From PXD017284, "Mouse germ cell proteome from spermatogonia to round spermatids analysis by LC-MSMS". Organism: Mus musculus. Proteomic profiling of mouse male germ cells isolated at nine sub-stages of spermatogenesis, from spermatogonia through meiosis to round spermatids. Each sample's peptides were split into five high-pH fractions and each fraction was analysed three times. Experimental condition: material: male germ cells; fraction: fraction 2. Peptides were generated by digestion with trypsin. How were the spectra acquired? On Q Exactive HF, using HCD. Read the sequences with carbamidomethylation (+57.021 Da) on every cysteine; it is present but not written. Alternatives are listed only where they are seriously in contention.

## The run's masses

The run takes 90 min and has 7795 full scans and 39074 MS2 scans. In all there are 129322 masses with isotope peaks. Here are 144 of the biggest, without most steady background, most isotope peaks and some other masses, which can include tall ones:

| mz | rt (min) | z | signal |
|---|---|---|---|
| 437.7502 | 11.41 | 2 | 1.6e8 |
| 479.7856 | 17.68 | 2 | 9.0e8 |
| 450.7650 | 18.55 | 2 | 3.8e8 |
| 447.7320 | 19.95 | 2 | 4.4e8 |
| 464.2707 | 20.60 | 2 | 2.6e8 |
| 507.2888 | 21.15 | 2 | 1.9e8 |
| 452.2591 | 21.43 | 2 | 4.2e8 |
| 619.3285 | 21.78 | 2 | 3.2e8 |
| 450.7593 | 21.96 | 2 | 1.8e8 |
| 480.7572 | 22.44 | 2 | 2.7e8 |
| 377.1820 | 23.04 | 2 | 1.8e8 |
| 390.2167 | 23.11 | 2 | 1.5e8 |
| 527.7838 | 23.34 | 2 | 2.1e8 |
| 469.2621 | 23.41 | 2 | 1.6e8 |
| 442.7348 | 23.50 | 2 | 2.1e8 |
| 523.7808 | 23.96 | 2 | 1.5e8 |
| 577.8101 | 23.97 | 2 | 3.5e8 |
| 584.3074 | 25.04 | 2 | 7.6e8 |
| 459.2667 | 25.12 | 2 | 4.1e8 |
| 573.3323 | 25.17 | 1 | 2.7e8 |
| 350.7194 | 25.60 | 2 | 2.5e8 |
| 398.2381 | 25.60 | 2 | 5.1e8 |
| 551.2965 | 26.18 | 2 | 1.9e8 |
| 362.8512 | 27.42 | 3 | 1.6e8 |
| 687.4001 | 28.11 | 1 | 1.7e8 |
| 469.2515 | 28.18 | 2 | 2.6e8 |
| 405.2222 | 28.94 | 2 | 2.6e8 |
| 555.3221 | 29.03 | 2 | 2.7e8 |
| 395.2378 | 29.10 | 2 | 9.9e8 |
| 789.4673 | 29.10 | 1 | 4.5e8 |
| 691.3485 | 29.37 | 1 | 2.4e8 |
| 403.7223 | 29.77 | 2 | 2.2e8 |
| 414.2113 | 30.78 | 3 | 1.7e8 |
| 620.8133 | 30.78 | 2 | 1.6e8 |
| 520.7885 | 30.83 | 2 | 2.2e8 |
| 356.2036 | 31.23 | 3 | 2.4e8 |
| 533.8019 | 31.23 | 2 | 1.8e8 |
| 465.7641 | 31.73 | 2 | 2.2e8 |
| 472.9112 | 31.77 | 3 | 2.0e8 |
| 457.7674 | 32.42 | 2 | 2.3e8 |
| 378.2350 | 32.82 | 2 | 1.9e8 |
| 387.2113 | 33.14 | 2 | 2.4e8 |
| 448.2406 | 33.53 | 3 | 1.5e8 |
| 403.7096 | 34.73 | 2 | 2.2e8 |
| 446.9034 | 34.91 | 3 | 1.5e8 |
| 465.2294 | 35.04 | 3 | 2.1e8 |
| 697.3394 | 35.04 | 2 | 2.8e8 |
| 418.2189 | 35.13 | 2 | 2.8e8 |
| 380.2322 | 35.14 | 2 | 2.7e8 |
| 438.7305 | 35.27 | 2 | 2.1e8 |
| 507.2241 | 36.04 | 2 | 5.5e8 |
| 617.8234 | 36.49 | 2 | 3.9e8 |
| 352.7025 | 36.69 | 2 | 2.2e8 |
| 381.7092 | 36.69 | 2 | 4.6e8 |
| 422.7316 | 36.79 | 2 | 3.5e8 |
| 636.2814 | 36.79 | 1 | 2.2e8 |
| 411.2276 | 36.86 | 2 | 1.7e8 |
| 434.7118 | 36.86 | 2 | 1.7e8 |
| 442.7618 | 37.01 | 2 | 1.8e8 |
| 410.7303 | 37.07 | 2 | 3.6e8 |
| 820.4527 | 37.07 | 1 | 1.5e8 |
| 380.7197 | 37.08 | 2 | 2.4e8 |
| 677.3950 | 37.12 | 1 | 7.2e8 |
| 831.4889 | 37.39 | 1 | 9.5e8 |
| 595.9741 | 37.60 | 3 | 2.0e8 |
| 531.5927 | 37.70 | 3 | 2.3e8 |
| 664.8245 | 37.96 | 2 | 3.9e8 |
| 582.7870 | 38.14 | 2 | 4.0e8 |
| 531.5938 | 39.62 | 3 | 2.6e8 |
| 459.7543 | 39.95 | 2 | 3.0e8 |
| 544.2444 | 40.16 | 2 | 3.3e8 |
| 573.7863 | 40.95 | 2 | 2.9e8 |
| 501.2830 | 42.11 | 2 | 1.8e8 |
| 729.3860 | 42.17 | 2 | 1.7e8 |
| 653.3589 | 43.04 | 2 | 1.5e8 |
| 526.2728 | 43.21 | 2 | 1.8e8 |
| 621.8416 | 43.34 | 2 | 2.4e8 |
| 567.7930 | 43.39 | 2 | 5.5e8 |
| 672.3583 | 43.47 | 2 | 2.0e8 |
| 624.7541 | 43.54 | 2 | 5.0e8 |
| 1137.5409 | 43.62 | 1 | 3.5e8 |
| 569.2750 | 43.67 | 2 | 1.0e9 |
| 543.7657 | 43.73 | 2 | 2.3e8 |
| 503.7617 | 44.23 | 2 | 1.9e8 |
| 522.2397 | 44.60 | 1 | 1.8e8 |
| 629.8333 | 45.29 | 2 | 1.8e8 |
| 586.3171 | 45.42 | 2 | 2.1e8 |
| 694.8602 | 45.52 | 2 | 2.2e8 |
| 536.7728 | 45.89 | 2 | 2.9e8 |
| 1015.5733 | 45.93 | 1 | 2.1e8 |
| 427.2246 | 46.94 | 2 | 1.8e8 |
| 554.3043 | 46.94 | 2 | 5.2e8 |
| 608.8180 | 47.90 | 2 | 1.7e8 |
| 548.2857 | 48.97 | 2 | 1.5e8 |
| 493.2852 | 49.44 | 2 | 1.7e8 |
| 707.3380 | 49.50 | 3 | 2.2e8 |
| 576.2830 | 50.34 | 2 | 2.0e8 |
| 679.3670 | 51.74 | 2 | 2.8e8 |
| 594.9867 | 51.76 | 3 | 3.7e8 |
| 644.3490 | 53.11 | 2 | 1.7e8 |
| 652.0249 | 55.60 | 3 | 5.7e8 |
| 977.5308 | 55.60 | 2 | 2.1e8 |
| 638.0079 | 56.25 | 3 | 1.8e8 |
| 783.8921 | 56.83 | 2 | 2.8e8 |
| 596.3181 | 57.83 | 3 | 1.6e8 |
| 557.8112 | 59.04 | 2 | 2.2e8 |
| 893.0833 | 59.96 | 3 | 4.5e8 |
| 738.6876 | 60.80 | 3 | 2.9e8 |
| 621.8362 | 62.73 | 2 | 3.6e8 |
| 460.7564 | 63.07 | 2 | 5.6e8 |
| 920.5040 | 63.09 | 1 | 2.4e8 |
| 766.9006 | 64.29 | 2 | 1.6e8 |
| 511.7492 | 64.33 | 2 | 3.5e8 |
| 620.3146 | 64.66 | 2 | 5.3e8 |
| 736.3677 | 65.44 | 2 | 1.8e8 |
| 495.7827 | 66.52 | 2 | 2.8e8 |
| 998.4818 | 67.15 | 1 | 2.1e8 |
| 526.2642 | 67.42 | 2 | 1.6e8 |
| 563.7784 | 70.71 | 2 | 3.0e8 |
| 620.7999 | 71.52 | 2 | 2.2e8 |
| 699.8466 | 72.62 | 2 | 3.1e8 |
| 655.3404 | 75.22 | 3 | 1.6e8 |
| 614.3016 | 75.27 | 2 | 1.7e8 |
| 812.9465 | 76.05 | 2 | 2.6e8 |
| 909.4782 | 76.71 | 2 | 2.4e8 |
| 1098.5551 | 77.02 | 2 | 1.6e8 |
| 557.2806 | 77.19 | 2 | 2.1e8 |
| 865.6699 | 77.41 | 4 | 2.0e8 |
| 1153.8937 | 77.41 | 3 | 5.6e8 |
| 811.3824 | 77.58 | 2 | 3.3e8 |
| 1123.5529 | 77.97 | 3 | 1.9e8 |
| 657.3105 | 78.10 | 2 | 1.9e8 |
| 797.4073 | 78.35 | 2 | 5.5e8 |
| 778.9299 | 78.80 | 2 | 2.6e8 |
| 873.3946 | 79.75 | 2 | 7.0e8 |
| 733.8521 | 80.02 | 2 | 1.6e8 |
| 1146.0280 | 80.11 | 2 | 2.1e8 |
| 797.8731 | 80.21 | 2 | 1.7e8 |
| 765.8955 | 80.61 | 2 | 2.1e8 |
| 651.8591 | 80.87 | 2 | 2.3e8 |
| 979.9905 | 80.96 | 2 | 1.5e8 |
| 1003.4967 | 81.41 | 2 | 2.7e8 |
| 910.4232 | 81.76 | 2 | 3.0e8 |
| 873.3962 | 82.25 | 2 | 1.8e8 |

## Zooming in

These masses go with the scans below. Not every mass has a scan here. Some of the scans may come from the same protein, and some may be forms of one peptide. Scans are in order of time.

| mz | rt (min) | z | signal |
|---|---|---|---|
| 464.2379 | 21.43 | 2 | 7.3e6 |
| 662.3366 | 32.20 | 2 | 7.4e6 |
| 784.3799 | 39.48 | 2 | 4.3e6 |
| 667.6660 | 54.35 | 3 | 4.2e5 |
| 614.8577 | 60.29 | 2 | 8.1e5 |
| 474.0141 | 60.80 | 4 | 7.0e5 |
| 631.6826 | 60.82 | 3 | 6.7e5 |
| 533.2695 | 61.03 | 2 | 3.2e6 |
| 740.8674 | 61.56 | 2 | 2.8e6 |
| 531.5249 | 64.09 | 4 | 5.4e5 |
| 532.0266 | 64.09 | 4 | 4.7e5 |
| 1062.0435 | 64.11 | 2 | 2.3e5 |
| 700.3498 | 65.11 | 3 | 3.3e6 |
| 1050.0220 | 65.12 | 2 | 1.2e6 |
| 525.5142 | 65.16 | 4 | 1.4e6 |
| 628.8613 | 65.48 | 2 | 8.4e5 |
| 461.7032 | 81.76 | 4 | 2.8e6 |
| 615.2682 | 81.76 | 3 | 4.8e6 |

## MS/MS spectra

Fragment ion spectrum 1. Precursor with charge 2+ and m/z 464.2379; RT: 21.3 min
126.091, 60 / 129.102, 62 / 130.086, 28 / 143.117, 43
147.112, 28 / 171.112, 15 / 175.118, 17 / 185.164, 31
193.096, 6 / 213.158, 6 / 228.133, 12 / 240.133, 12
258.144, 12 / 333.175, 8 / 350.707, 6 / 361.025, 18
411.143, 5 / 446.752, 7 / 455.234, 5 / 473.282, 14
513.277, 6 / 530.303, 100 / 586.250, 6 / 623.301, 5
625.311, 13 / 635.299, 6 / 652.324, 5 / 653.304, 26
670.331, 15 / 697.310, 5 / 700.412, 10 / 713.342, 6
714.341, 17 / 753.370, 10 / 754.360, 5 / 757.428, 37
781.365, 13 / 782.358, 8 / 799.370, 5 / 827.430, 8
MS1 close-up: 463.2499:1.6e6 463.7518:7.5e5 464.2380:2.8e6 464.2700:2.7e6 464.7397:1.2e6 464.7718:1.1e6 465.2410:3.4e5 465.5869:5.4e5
Sequences that fit: no reliable match

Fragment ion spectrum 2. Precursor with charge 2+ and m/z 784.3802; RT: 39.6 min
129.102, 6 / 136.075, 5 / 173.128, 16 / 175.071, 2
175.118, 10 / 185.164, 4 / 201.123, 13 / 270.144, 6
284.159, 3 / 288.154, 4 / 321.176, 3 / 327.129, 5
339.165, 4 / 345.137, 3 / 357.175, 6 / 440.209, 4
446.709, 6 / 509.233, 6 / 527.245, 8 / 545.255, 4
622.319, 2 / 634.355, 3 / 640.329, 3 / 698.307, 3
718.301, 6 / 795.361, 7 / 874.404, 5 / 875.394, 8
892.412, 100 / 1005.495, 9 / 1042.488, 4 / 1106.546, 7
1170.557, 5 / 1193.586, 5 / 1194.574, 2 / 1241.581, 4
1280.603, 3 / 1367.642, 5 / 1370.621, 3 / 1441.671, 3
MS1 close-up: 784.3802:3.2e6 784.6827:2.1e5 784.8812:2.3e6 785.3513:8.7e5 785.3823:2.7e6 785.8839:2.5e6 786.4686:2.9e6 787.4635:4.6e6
Sequences that fit:
1. SLSSSTLPPSYASDR [very high, 99%]
Protein: RNA demethylase ALKBH5 (Alkbh5, Q3TSG4)
Assigned peaks:
129.102, 6 (?) / 136.075, 5 (Imm-Y) / 173.128, 16 (a2) / 175.071, 2 (internal SS)
175.118, 10 (y1) / 185.164, 4 (?) / 201.123, 13 (b2) / 270.144, 6 (b3-H2O)
284.159, 3 (?) / 288.154, 4 (b3) / 321.176, 3 (?) / 327.129, 5 (?)
339.165, 4 (?) / 345.137, 3 (?) / 357.175, 6 (b4-H2O) / 440.209, 4 (?)
446.709, 6 (y8²⁺) / 509.233, 6 (?) / 527.245, 8 (?) / 545.255, 4 (b6-H2O)
622.319, 2 (?) / 634.355, 3 (?) / 640.329, 3 (?) / 698.307, 3 (y6)
718.301, 6 (?) / 795.361, 7 (y7) / 874.404, 5 (y8-H2O) / 875.394, 8 (y8-NH3)
892.412, 100 (y8) / 1005.495, 9 (y9) / 1042.488, 4 (?) / 1106.546, 7 (y10)
1170.557, 5 (?) / 1193.586, 5 (y11) / 1194.574, 2 (?) / 1241.581, 4 (?)
1280.603, 3 (y12) / 1367.642, 5 (y13) / 1370.621, 3 (?) / 1441.671, 3 (?)

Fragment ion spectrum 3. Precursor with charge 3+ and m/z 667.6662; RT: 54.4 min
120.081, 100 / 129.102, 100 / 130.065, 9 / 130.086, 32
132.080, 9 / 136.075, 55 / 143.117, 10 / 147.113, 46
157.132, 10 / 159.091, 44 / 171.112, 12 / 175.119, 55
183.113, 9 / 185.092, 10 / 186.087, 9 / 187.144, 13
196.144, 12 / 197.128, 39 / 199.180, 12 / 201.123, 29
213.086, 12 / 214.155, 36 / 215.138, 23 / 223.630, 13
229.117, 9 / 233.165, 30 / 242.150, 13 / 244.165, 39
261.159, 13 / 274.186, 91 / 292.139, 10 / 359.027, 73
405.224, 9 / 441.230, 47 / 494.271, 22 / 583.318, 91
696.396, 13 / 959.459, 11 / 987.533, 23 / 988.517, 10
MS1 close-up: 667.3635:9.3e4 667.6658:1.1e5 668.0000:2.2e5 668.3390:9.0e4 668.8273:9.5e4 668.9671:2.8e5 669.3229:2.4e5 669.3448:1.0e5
Sequences that fit:
1. QLSWNAAQDPGHLPPDVR [high, 90%]
Protein: G-protein-signaling modulator 1 (Gpsm1, Q6IR34)
Assigned peaks:
120.081, 100 (?) / 129.102, 100 (?) / 130.065, 9 (?) / 130.086, 32 (?)
132.080, 9 (?) / 136.075, 55 (?) / 143.117, 10 (?) / 147.113, 46 (?)
157.132, 10 (?) / 159.091, 44 (Imm-W) / 171.112, 12 (?) / 175.119, 55 (y1)
183.113, 9 (?) / 185.092, 10 (?) / 186.087, 9 (?) / 187.144, 13 (?)
196.144, 12 (?) / 197.128, 39 (?) / 199.180, 12 (?) / 201.123, 29 (?)
213.086, 12 (?) / 214.155, 36 (a2) / 215.138, 23 (?) / 223.630, 13 (?)
229.117, 9 (?) / 233.165, 30 (?) / 242.150, 13 (b2) / 244.165, 39 (?)
261.159, 13 (?) / 274.186, 91 (y2) / 292.139, 10 (internal PGH) / 359.027, 73 (?)
405.224, 9 (internal PGHL) / 441.230, 47 (?) / 494.271, 22 (y9²⁺) / 583.318, 91 (y5)
696.396, 13 (y6) / 959.459, 11 (?) / 987.533, 23 (y9) / 988.517, 10 (?)

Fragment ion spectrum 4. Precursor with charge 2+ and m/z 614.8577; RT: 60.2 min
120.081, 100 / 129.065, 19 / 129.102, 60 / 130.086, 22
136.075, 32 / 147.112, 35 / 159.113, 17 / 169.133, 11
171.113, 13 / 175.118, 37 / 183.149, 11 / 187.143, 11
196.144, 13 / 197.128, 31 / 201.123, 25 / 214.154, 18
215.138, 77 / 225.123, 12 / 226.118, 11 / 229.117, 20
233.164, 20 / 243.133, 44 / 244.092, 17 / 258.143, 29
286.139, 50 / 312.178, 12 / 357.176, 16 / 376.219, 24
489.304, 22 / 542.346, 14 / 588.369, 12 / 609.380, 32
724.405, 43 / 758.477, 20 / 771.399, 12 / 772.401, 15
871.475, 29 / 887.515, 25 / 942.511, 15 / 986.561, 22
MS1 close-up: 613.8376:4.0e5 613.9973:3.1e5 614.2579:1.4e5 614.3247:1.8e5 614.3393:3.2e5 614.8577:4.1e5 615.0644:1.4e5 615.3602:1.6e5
Sequences that fit:
1. ELVEGLVLTQK [very high, 99%]
Protein: T-complex protein 1 subunit delta (Cct4, P80315)
Assigned peaks:
120.081, 100 (?) / 129.065, 19 (?) / 129.102, 60 (y1-H2O) / 130.086, 22 (y1-NH3)
136.075, 32 (?) / 147.112, 35 (y1) / 159.113, 17 (?) / 169.133, 11 (?)
171.113, 13 (?) / 175.118, 37 (?) / 183.149, 11 (?) / 187.143, 11 (?)
196.144, 13 (?) / 197.128, 31 (?) / 201.123, 25 (?) / 214.154, 18 (?)
215.138, 77 (a2) / 225.123, 12 (b2-H2O) / 226.118, 11 (?) / 229.117, 20 (?)
233.164, 20 (?) / 243.133, 44 (b2) / 244.092, 17 (?) / 258.143, 29 (y2-NH3)
286.139, 50 (internal VEG) / 312.178, 12 (?) / 357.176, 16 (?) / 376.219, 24 (y3)
489.304, 22 (y4) / 542.346, 14 (?) / 588.369, 12 (y5) / 609.380, 32 (?)
724.405, 43 (?) / 758.477, 20 (y7) / 771.399, 12 (?) / 772.401, 15 (?)
871.475, 29 (?) / 887.515, 25 (y8) / 942.511, 15 (?) / 986.561, 22 (?)

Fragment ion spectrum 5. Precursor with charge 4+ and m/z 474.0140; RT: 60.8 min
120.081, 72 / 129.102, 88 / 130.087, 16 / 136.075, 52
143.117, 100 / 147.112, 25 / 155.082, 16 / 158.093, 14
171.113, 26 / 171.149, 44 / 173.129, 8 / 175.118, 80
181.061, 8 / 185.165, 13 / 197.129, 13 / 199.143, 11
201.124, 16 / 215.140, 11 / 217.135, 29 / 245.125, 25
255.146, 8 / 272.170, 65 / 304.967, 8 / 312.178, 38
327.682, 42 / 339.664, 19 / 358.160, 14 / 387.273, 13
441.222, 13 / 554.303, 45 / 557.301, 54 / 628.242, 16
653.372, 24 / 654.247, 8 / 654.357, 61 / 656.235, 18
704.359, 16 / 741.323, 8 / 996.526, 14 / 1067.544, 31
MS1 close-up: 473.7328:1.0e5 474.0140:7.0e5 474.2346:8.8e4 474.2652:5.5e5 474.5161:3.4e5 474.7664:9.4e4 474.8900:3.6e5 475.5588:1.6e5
Sequences that fit:
1. GLVVTDIKAEDVVLEHR [very high, 99%]
Protein: Chitinase domain-containing protein 1 (Chid1, Q922Q9)
Assigned peaks:
120.081, 72 (?) / 129.102, 88 (?) / 130.087, 16 (?) / 136.075, 52 (?)
143.117, 100 (a2) / 147.112, 25 (?) / 155.082, 16 (?) / 158.093, 14 (y1-NH3)
171.113, 26 (b2) / 171.149, 44 (?) / 173.129, 8 (?) / 175.118, 80 (y1)
181.061, 8 (?) / 185.165, 13 (?) / 197.129, 13 (?) / 199.143, 11 (?)
201.124, 16 (?) / 215.140, 11 (?) / 217.135, 29 (?) / 245.125, 25 (?)
255.146, 8 (?) / 272.170, 65 (?) / 304.967, 8 (?) / 312.178, 38 (y2)
327.682, 42 (?) / 339.664, 19 (?) / 358.160, 14 (?) / 387.273, 13 (?)
441.222, 13 (y3) / 554.303, 45 (y4) / 557.301, 54 (?) / 628.242, 16 (?)
653.372, 24 (y5) / 654.247, 8 (?) / 654.357, 61 (?) / 656.235, 18 (?)
704.359, 16 (?) / 741.323, 8 (?) / 996.526, 14 (?) / 1067.544, 31 (y9)

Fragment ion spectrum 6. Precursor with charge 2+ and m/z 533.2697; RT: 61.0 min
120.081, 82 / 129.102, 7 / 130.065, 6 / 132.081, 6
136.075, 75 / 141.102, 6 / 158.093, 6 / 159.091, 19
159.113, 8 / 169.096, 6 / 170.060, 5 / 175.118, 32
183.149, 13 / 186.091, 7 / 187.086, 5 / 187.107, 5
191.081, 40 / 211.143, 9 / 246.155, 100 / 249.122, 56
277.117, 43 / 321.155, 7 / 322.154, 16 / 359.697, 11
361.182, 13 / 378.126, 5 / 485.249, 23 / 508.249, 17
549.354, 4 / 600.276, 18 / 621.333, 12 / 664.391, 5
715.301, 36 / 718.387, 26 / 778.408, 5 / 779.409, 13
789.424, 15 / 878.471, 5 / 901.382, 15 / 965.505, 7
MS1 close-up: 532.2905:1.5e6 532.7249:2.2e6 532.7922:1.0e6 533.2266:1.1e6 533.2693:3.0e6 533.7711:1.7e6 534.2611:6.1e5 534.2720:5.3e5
Sequences that fit:
1. FEAPLFN(+0.98)AR [very high, 99%]
Protein: NADH-ubiquinone oxidoreductase 75 kDa subunit, mitochondrial (Ndufs1, Q91VD9)
Assigned peaks:
120.081, 82 (Imm-F) / 129.102, 7 (?) / 130.065, 6 (?) / 132.081, 6 (?)
136.075, 75 (?) / 141.102, 6 (internal AP-CO) / 158.093, 6 (y1-NH3) / 159.091, 19 (?)
159.113, 8 (?) / 169.096, 6 (internal AP) / 170.060, 5 (?) / 175.118, 32 (y1)
183.149, 13 (internal PL-CO) / 186.091, 7 (?) / 187.086, 5 (?) / 187.107, 5 (?)
191.081, 40 (?) / 211.143, 9 (internal PL) / 246.155, 100 (y2) / 249.122, 56 (a2)
277.117, 43 (b2) / 321.155, 7 (?) / 322.154, 16 (?) / 359.697, 11 (y6²⁺)
361.182, 13 (y3) / 378.126, 5 (?) / 485.249, 23 (?) / 508.249, 17 (y4)
549.354, 4 (?) / 600.276, 18 (?) / 621.333, 12 (y5) / 664.391, 5 (?)
715.301, 36 (?) / 718.387, 26 (y6) / 778.408, 5 (?) / 779.409, 13 (?)
789.424, 15 (y7) / 878.471, 5 (?) / 901.382, 15 (?) / 965.505, 7 (?)

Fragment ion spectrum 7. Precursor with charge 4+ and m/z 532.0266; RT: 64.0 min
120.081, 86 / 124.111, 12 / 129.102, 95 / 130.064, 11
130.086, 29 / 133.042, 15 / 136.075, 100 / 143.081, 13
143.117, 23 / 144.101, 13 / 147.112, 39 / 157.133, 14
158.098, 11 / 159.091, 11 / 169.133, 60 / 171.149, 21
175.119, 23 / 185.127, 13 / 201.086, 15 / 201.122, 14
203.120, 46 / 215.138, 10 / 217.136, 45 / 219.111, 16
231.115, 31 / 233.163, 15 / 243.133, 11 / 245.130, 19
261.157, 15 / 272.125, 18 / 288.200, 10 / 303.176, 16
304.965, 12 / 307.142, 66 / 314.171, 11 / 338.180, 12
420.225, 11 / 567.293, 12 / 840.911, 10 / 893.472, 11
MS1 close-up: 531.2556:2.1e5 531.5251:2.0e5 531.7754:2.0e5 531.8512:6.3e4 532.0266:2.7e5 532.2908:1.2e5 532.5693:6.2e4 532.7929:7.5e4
Sequences that fit:
1. IMVVKDVEREDIEFICK selected as M+2 [high, 90%]
Protein: T-complex protein 1 subunit delta (Cct4, P80315)
Assigned peaks:
120.081, 86 (Imm-F) / 124.111, 12 (?) / 129.102, 95 (y1-H2O) / 130.064, 11 (?)
130.086, 29 (y1-NH3) / 133.042, 15 (Imm-C(cam)) / 136.075, 100 (?) / 143.081, 13 (?)
143.117, 23 (?) / 144.101, 13 (?) / 147.112, 39 (y1) / 157.133, 14 (?)
158.098, 11 (?) / 159.091, 11 (?) / 169.133, 60 (?) / 171.149, 21 (?)
175.119, 23 (?) / 185.127, 13 (?) / 201.086, 15 (?) / 201.122, 14 (?)
203.120, 46 (?) / 215.138, 10 (?) / 217.136, 45 (a2) / 219.111, 16 (?)
231.115, 31 (?) / 233.163, 15 (?) / 243.133, 11 (?) / 245.130, 19 (b2)
261.157, 15 (?) / 272.125, 18 (?) / 288.200, 10 (?) / 303.176, 16 (?)
304.965, 12 (?) / 307.142, 66 (y2) / 314.171, 11 (?) / 338.180, 12 (?)
420.225, 11 (y3) / 567.293, 12 (y4) / 840.911, 10 (y13²⁺) / 893.472, 11 (?)

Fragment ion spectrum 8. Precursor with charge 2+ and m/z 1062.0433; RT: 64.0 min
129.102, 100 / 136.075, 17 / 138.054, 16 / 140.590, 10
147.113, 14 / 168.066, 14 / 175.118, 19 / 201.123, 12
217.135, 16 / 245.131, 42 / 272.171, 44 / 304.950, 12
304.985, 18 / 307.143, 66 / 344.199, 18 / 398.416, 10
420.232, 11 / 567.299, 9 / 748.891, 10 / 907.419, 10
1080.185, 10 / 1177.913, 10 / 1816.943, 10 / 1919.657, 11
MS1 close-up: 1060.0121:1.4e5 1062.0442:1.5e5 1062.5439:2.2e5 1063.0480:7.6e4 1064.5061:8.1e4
Sequences that fit:
1. IMVVKDVEREDIEFICK [high, 90%]
Protein: T-complex protein 1 subunit delta (Cct4, P80315)
Assigned peaks:
129.102, 100 (y1-H2O) / 136.075, 17 (?) / 138.054, 16 (?) / 140.590, 10 (?)
147.113, 14 (y1) / 168.066, 14 (?) / 175.118, 19 (?) / 201.123, 12 (?)
217.135, 16 (a2) / 245.131, 42 (b2) / 272.171, 44 (?) / 304.950, 12 (?)
304.985, 18 (?) / 307.143, 66 (y2) / 344.199, 18 (b3) / 398.416, 10 (?)
420.232, 11 (y3) / 567.299, 9 (y4) / 748.891, 10 (?) / 907.419, 10 (y7-NH3)
1080.185, 10 (?) / 1177.913, 10 (?) / 1816.943, 10 (b15) / 1919.657, 11 (?)

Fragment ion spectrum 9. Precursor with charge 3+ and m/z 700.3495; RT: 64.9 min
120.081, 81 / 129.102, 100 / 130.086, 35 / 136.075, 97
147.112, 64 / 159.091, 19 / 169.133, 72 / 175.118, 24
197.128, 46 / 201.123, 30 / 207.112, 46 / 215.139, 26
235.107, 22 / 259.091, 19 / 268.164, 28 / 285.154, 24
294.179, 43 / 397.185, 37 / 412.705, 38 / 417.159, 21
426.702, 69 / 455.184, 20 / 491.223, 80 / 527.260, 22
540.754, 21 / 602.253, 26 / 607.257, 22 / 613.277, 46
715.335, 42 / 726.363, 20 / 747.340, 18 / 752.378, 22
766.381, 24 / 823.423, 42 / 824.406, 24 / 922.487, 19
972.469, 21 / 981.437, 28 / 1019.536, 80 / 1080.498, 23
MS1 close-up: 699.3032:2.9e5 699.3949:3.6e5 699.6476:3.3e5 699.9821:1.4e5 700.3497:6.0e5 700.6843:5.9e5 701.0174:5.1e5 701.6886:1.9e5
Sequences that fit:
1. STHEFLHEVPVASEEIFK [very high, 99%]
Protein: Vacuolar protein sorting-associated protein 16 homolog (Vps16, Q920Q4)
Assigned peaks:
120.081, 81 (Imm-F) / 129.102, 100 (y1-H2O) / 130.086, 35 (y1-NH3) / 136.075, 97 (?)
147.112, 64 (y1) / 159.091, 19 (?) / 169.133, 72 (internal VP-CO) / 175.118, 24 (?)
197.128, 46 (internal VP) / 201.123, 30 (?) / 207.112, 46 (?) / 215.139, 26 (?)
235.107, 22 (?) / 259.091, 19 (internal EE) / 268.164, 28 (internal PVA) / 285.154, 24 (?)
294.179, 43 (y2) / 397.185, 37 (?) / 412.705, 38 (?) / 417.159, 21 (internal ASEE)
426.702, 69 (b7²⁺) / 455.184, 20 (b4) / 491.223, 80 (b8²⁺) / 527.260, 22 (internal HEFL)
540.754, 21 (b9²⁺) / 602.253, 26 (b5) / 607.257, 22 (?) / 613.277, 46 (internal PVASEE)
715.335, 42 (b6) / 726.363, 20 (?) / 747.340, 18 (?) / 752.378, 22 (y6)
766.381, 24 (?) / 823.423, 42 (y7) / 824.406, 24 (?) / 922.487, 19 (y8)
972.469, 21 (?) / 981.437, 28 (b8) / 1019.536, 80 (y9) / 1080.498, 23 (b9)

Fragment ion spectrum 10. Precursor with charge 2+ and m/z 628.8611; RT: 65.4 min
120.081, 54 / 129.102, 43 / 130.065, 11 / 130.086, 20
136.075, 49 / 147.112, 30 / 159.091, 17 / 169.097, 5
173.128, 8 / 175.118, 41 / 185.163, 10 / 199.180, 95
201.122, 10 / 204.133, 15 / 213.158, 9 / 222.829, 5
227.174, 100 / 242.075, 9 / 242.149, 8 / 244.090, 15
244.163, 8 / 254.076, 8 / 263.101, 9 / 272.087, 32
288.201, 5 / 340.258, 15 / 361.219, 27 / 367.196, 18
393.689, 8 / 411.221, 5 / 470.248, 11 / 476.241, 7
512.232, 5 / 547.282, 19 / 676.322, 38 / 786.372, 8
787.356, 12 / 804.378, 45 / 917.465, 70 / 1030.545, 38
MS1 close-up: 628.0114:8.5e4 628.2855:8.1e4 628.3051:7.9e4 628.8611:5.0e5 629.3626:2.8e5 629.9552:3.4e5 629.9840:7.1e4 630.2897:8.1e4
Sequences that fit:
1. LLILQEADSVR [very high, 99%]
Protein: Centrosome-associated protein CEP250 (Cep250, Q60952)
Assigned peaks:
120.081, 54 (?) / 129.102, 43 (?) / 130.065, 11 (?) / 130.086, 20 (?)
136.075, 49 (?) / 147.112, 30 (?) / 159.091, 17 (?) / 169.097, 5 (?)
173.128, 8 (?) / 175.118, 41 (y1) / 185.163, 10 (?) / 199.180, 95 (a2)
201.122, 10 (?) / 204.133, 15 (?) / 213.158, 9 (?) / 222.829, 5 (?)
227.174, 100 (b2) / 242.075, 9 (?) / 242.149, 8 (internal LQ) / 244.090, 15 (?)
244.163, 8 (?) / 254.076, 8 (?) / 263.101, 9 (?) / 272.087, 32 (?)
288.201, 5 (?) / 340.258, 15 (b3) / 361.219, 27 (y3) / 367.196, 18 (?)
393.689, 8 (y7-H2O²⁺) / 411.221, 5 (?) / 470.248, 11 (?) / 476.241, 7 (y4)
512.232, 5 (?) / 547.282, 19 (y5) / 676.322, 38 (y6) / 786.372, 8 (y7-H2O)
787.356, 12 (y7-NH3) / 804.378, 45 (y7) / 917.465, 70 (y8) / 1030.545, 38 (y9)

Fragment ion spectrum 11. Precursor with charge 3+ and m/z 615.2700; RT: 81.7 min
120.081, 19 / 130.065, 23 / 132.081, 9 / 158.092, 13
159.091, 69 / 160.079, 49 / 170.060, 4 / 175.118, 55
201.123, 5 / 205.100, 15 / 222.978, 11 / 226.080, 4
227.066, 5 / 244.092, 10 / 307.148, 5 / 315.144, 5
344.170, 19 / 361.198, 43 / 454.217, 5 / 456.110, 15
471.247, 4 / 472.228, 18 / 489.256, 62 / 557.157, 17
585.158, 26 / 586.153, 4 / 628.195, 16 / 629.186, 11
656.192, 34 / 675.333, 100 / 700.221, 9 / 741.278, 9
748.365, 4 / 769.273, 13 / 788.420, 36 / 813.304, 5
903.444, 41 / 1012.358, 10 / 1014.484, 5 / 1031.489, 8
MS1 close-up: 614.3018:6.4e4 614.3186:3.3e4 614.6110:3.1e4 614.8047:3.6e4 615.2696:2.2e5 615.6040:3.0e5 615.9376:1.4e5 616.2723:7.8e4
Sequences that fit:
1. MTDQEAIQDLWQWR + an aluminium ion in place of three protons (+23.958 Da) (site open) [high, 90%]
Protein: Nucleophosmin (Npm1, Q61937)
Assigned peaks:
120.081, 19 (?) / 130.065, 23 (?) / 132.081, 9 (?) / 158.092, 13 (y1-NH3)
159.091, 69 (Imm-W) / 160.079, 49 (?) / 170.060, 4 (?) / 175.118, 55 (y1)
201.123, 5 (?) / 205.100, 15 (a2) / 222.978, 11 (?) / 226.080, 4 (?)
227.066, 5 (?) / 244.092, 10 (internal QD) / 307.148, 5 (?) / 315.144, 5 (internal WQ)
344.170, 19 (y2-NH3) / 361.198, 43 (y2) / 454.217, 5 (?) / 456.110, 15 (?)
471.247, 4 (y3-H2O) / 472.228, 18 (y3-NH3) / 489.256, 62 (y3) / 557.157, 17 (?)
585.158, 26 (?) / 586.153, 4 (?) / 628.195, 16 (?) / 629.186, 11 (b5)
656.192, 34 (?) / 675.333, 100 (y4) / 700.221, 9 (b6) / 741.278, 9 (?)
748.365, 4 (?) / 769.273, 13 (?) / 788.420, 36 (y5) / 813.304, 5 (b7)
903.444, 41 (y6) / 1012.358, 10 (?) / 1014.484, 5 (y7-NH3) / 1031.489, 8 (y7)

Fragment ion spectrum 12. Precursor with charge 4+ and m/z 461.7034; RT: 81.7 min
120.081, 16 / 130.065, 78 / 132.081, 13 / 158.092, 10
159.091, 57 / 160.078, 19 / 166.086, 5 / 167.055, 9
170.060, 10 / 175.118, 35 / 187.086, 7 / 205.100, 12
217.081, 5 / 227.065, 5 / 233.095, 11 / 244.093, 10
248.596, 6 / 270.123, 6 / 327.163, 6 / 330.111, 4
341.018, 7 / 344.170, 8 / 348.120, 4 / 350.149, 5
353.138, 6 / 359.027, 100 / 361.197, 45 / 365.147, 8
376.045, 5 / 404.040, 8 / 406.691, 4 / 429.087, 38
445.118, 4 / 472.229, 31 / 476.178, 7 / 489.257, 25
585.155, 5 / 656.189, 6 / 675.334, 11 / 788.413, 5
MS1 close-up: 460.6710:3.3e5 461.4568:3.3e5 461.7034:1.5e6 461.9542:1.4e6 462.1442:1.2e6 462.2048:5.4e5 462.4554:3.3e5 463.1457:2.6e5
Same neutral mass as scan 11, in a different charge state and at about the same time. A modification may sit on another residue here, which would move the fragments between the two sites. The peaks in common include that scan's y1, y2, y3, y4 and y5.
Sequences that fit:
1. MTDQEAIQDLWQWR with an aluminium ion in place of three protons (+23.958 Da); the site is not settled [high, 90%]
Protein: Nucleophosmin (Npm1, Q61937)
Assigned peaks:
120.081, 16 (?) / 130.065, 78 (?) / 132.081, 13 (?) / 158.092, 10 (y1-NH3)
159.091, 57 (Imm-W) / 160.078, 19 (?) / 166.086, 5 (?) / 167.055, 9 (?)
170.060, 10 (?) / 175.118, 35 (y1) / 187.086, 7 (?) / 205.100, 12 (a2)
217.081, 5 (internal TD) / 227.065, 5 (?) / 233.095, 11 (b2) / 244.093, 10 (internal DQ)
248.596, 6 (?) / 270.123, 6 (?) / 327.163, 6 (?) / 330.111, 4 (b3-H2O)
341.018, 7 (?) / 344.170, 8 (y2-NH3) / 348.120, 4 (b3) / 350.149, 5 (?)
353.138, 6 (?) / 359.027, 100 (?) / 361.197, 45 (y2) / 365.147, 8 (?)
376.045, 5 (?) / 404.040, 8 (?) / 406.691, 4 (?) / 429.087, 38 (?)
445.118, 4 (?) / 472.229, 31 (y3-NH3) / 476.178, 7 (b4) / 489.257, 25 (y3)
585.155, 5 (?) / 656.189, 6 (?) / 675.334, 11 (y4) / 788.413, 5 (y5)

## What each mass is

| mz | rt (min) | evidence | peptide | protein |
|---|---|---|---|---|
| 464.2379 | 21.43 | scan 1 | unassigned | - |
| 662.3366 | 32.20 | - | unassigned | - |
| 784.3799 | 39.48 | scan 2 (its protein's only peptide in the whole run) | SLSSSTLPPSYASDR | Alkbh5 (rests on one peptide) |
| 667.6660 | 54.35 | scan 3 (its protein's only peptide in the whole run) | QLSWNAAQDPGHLPPDVR | Gpsm1 (rests on one peptide) |
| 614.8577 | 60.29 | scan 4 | ELVEGLVLTQK | Cct4 |
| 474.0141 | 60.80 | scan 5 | GLVVTDIKAEDVVLEHR | Chid1 |
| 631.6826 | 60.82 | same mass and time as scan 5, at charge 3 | GLVVTDIKAEDVVLEHR | Chid1 |
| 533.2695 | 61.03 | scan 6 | FEAPLFN(+0.98)AR | Ndufs1 |
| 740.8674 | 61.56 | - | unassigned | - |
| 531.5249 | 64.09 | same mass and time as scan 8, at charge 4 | IMVVKDVEREDIEFICK | Cct4 |
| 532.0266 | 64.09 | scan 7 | IMVVKDVEREDIEFICK selected as M+2 | Cct4 |
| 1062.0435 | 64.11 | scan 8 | IMVVKDVEREDIEFICK | Cct4 |
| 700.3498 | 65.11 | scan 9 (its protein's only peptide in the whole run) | STHEFLHEVPVASEEIFK | Vps16 (rests on one peptide) |
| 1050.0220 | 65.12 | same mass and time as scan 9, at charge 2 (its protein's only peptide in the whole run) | STHEFLHEVPVASEEIFK | Vps16 (rests on one peptide) |
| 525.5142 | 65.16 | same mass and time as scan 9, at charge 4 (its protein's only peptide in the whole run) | STHEFLHEVPVASEEIFK | Vps16 (rests on one peptide) |
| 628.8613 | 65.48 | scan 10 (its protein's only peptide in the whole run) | LLILQEADSVR | Cep250 (rests on one peptide) |
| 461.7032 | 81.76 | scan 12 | MTDQEAIQDLWQWR with an aluminium ion in place of three protons (+23.958 Da) (unlocalised) | Npm1 |
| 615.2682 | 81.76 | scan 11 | MTDQEAIQDLWQWR + an aluminium ion in place of three protons (+23.958 Da) (site open) | Npm1 |

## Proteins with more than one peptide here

- Scans 4, 7 and 8: 2 peptides of T-complex protein 1 subunit delta (Cct4, P80315). These scans cover residues 222-232 and 322-338 of its 539 residues.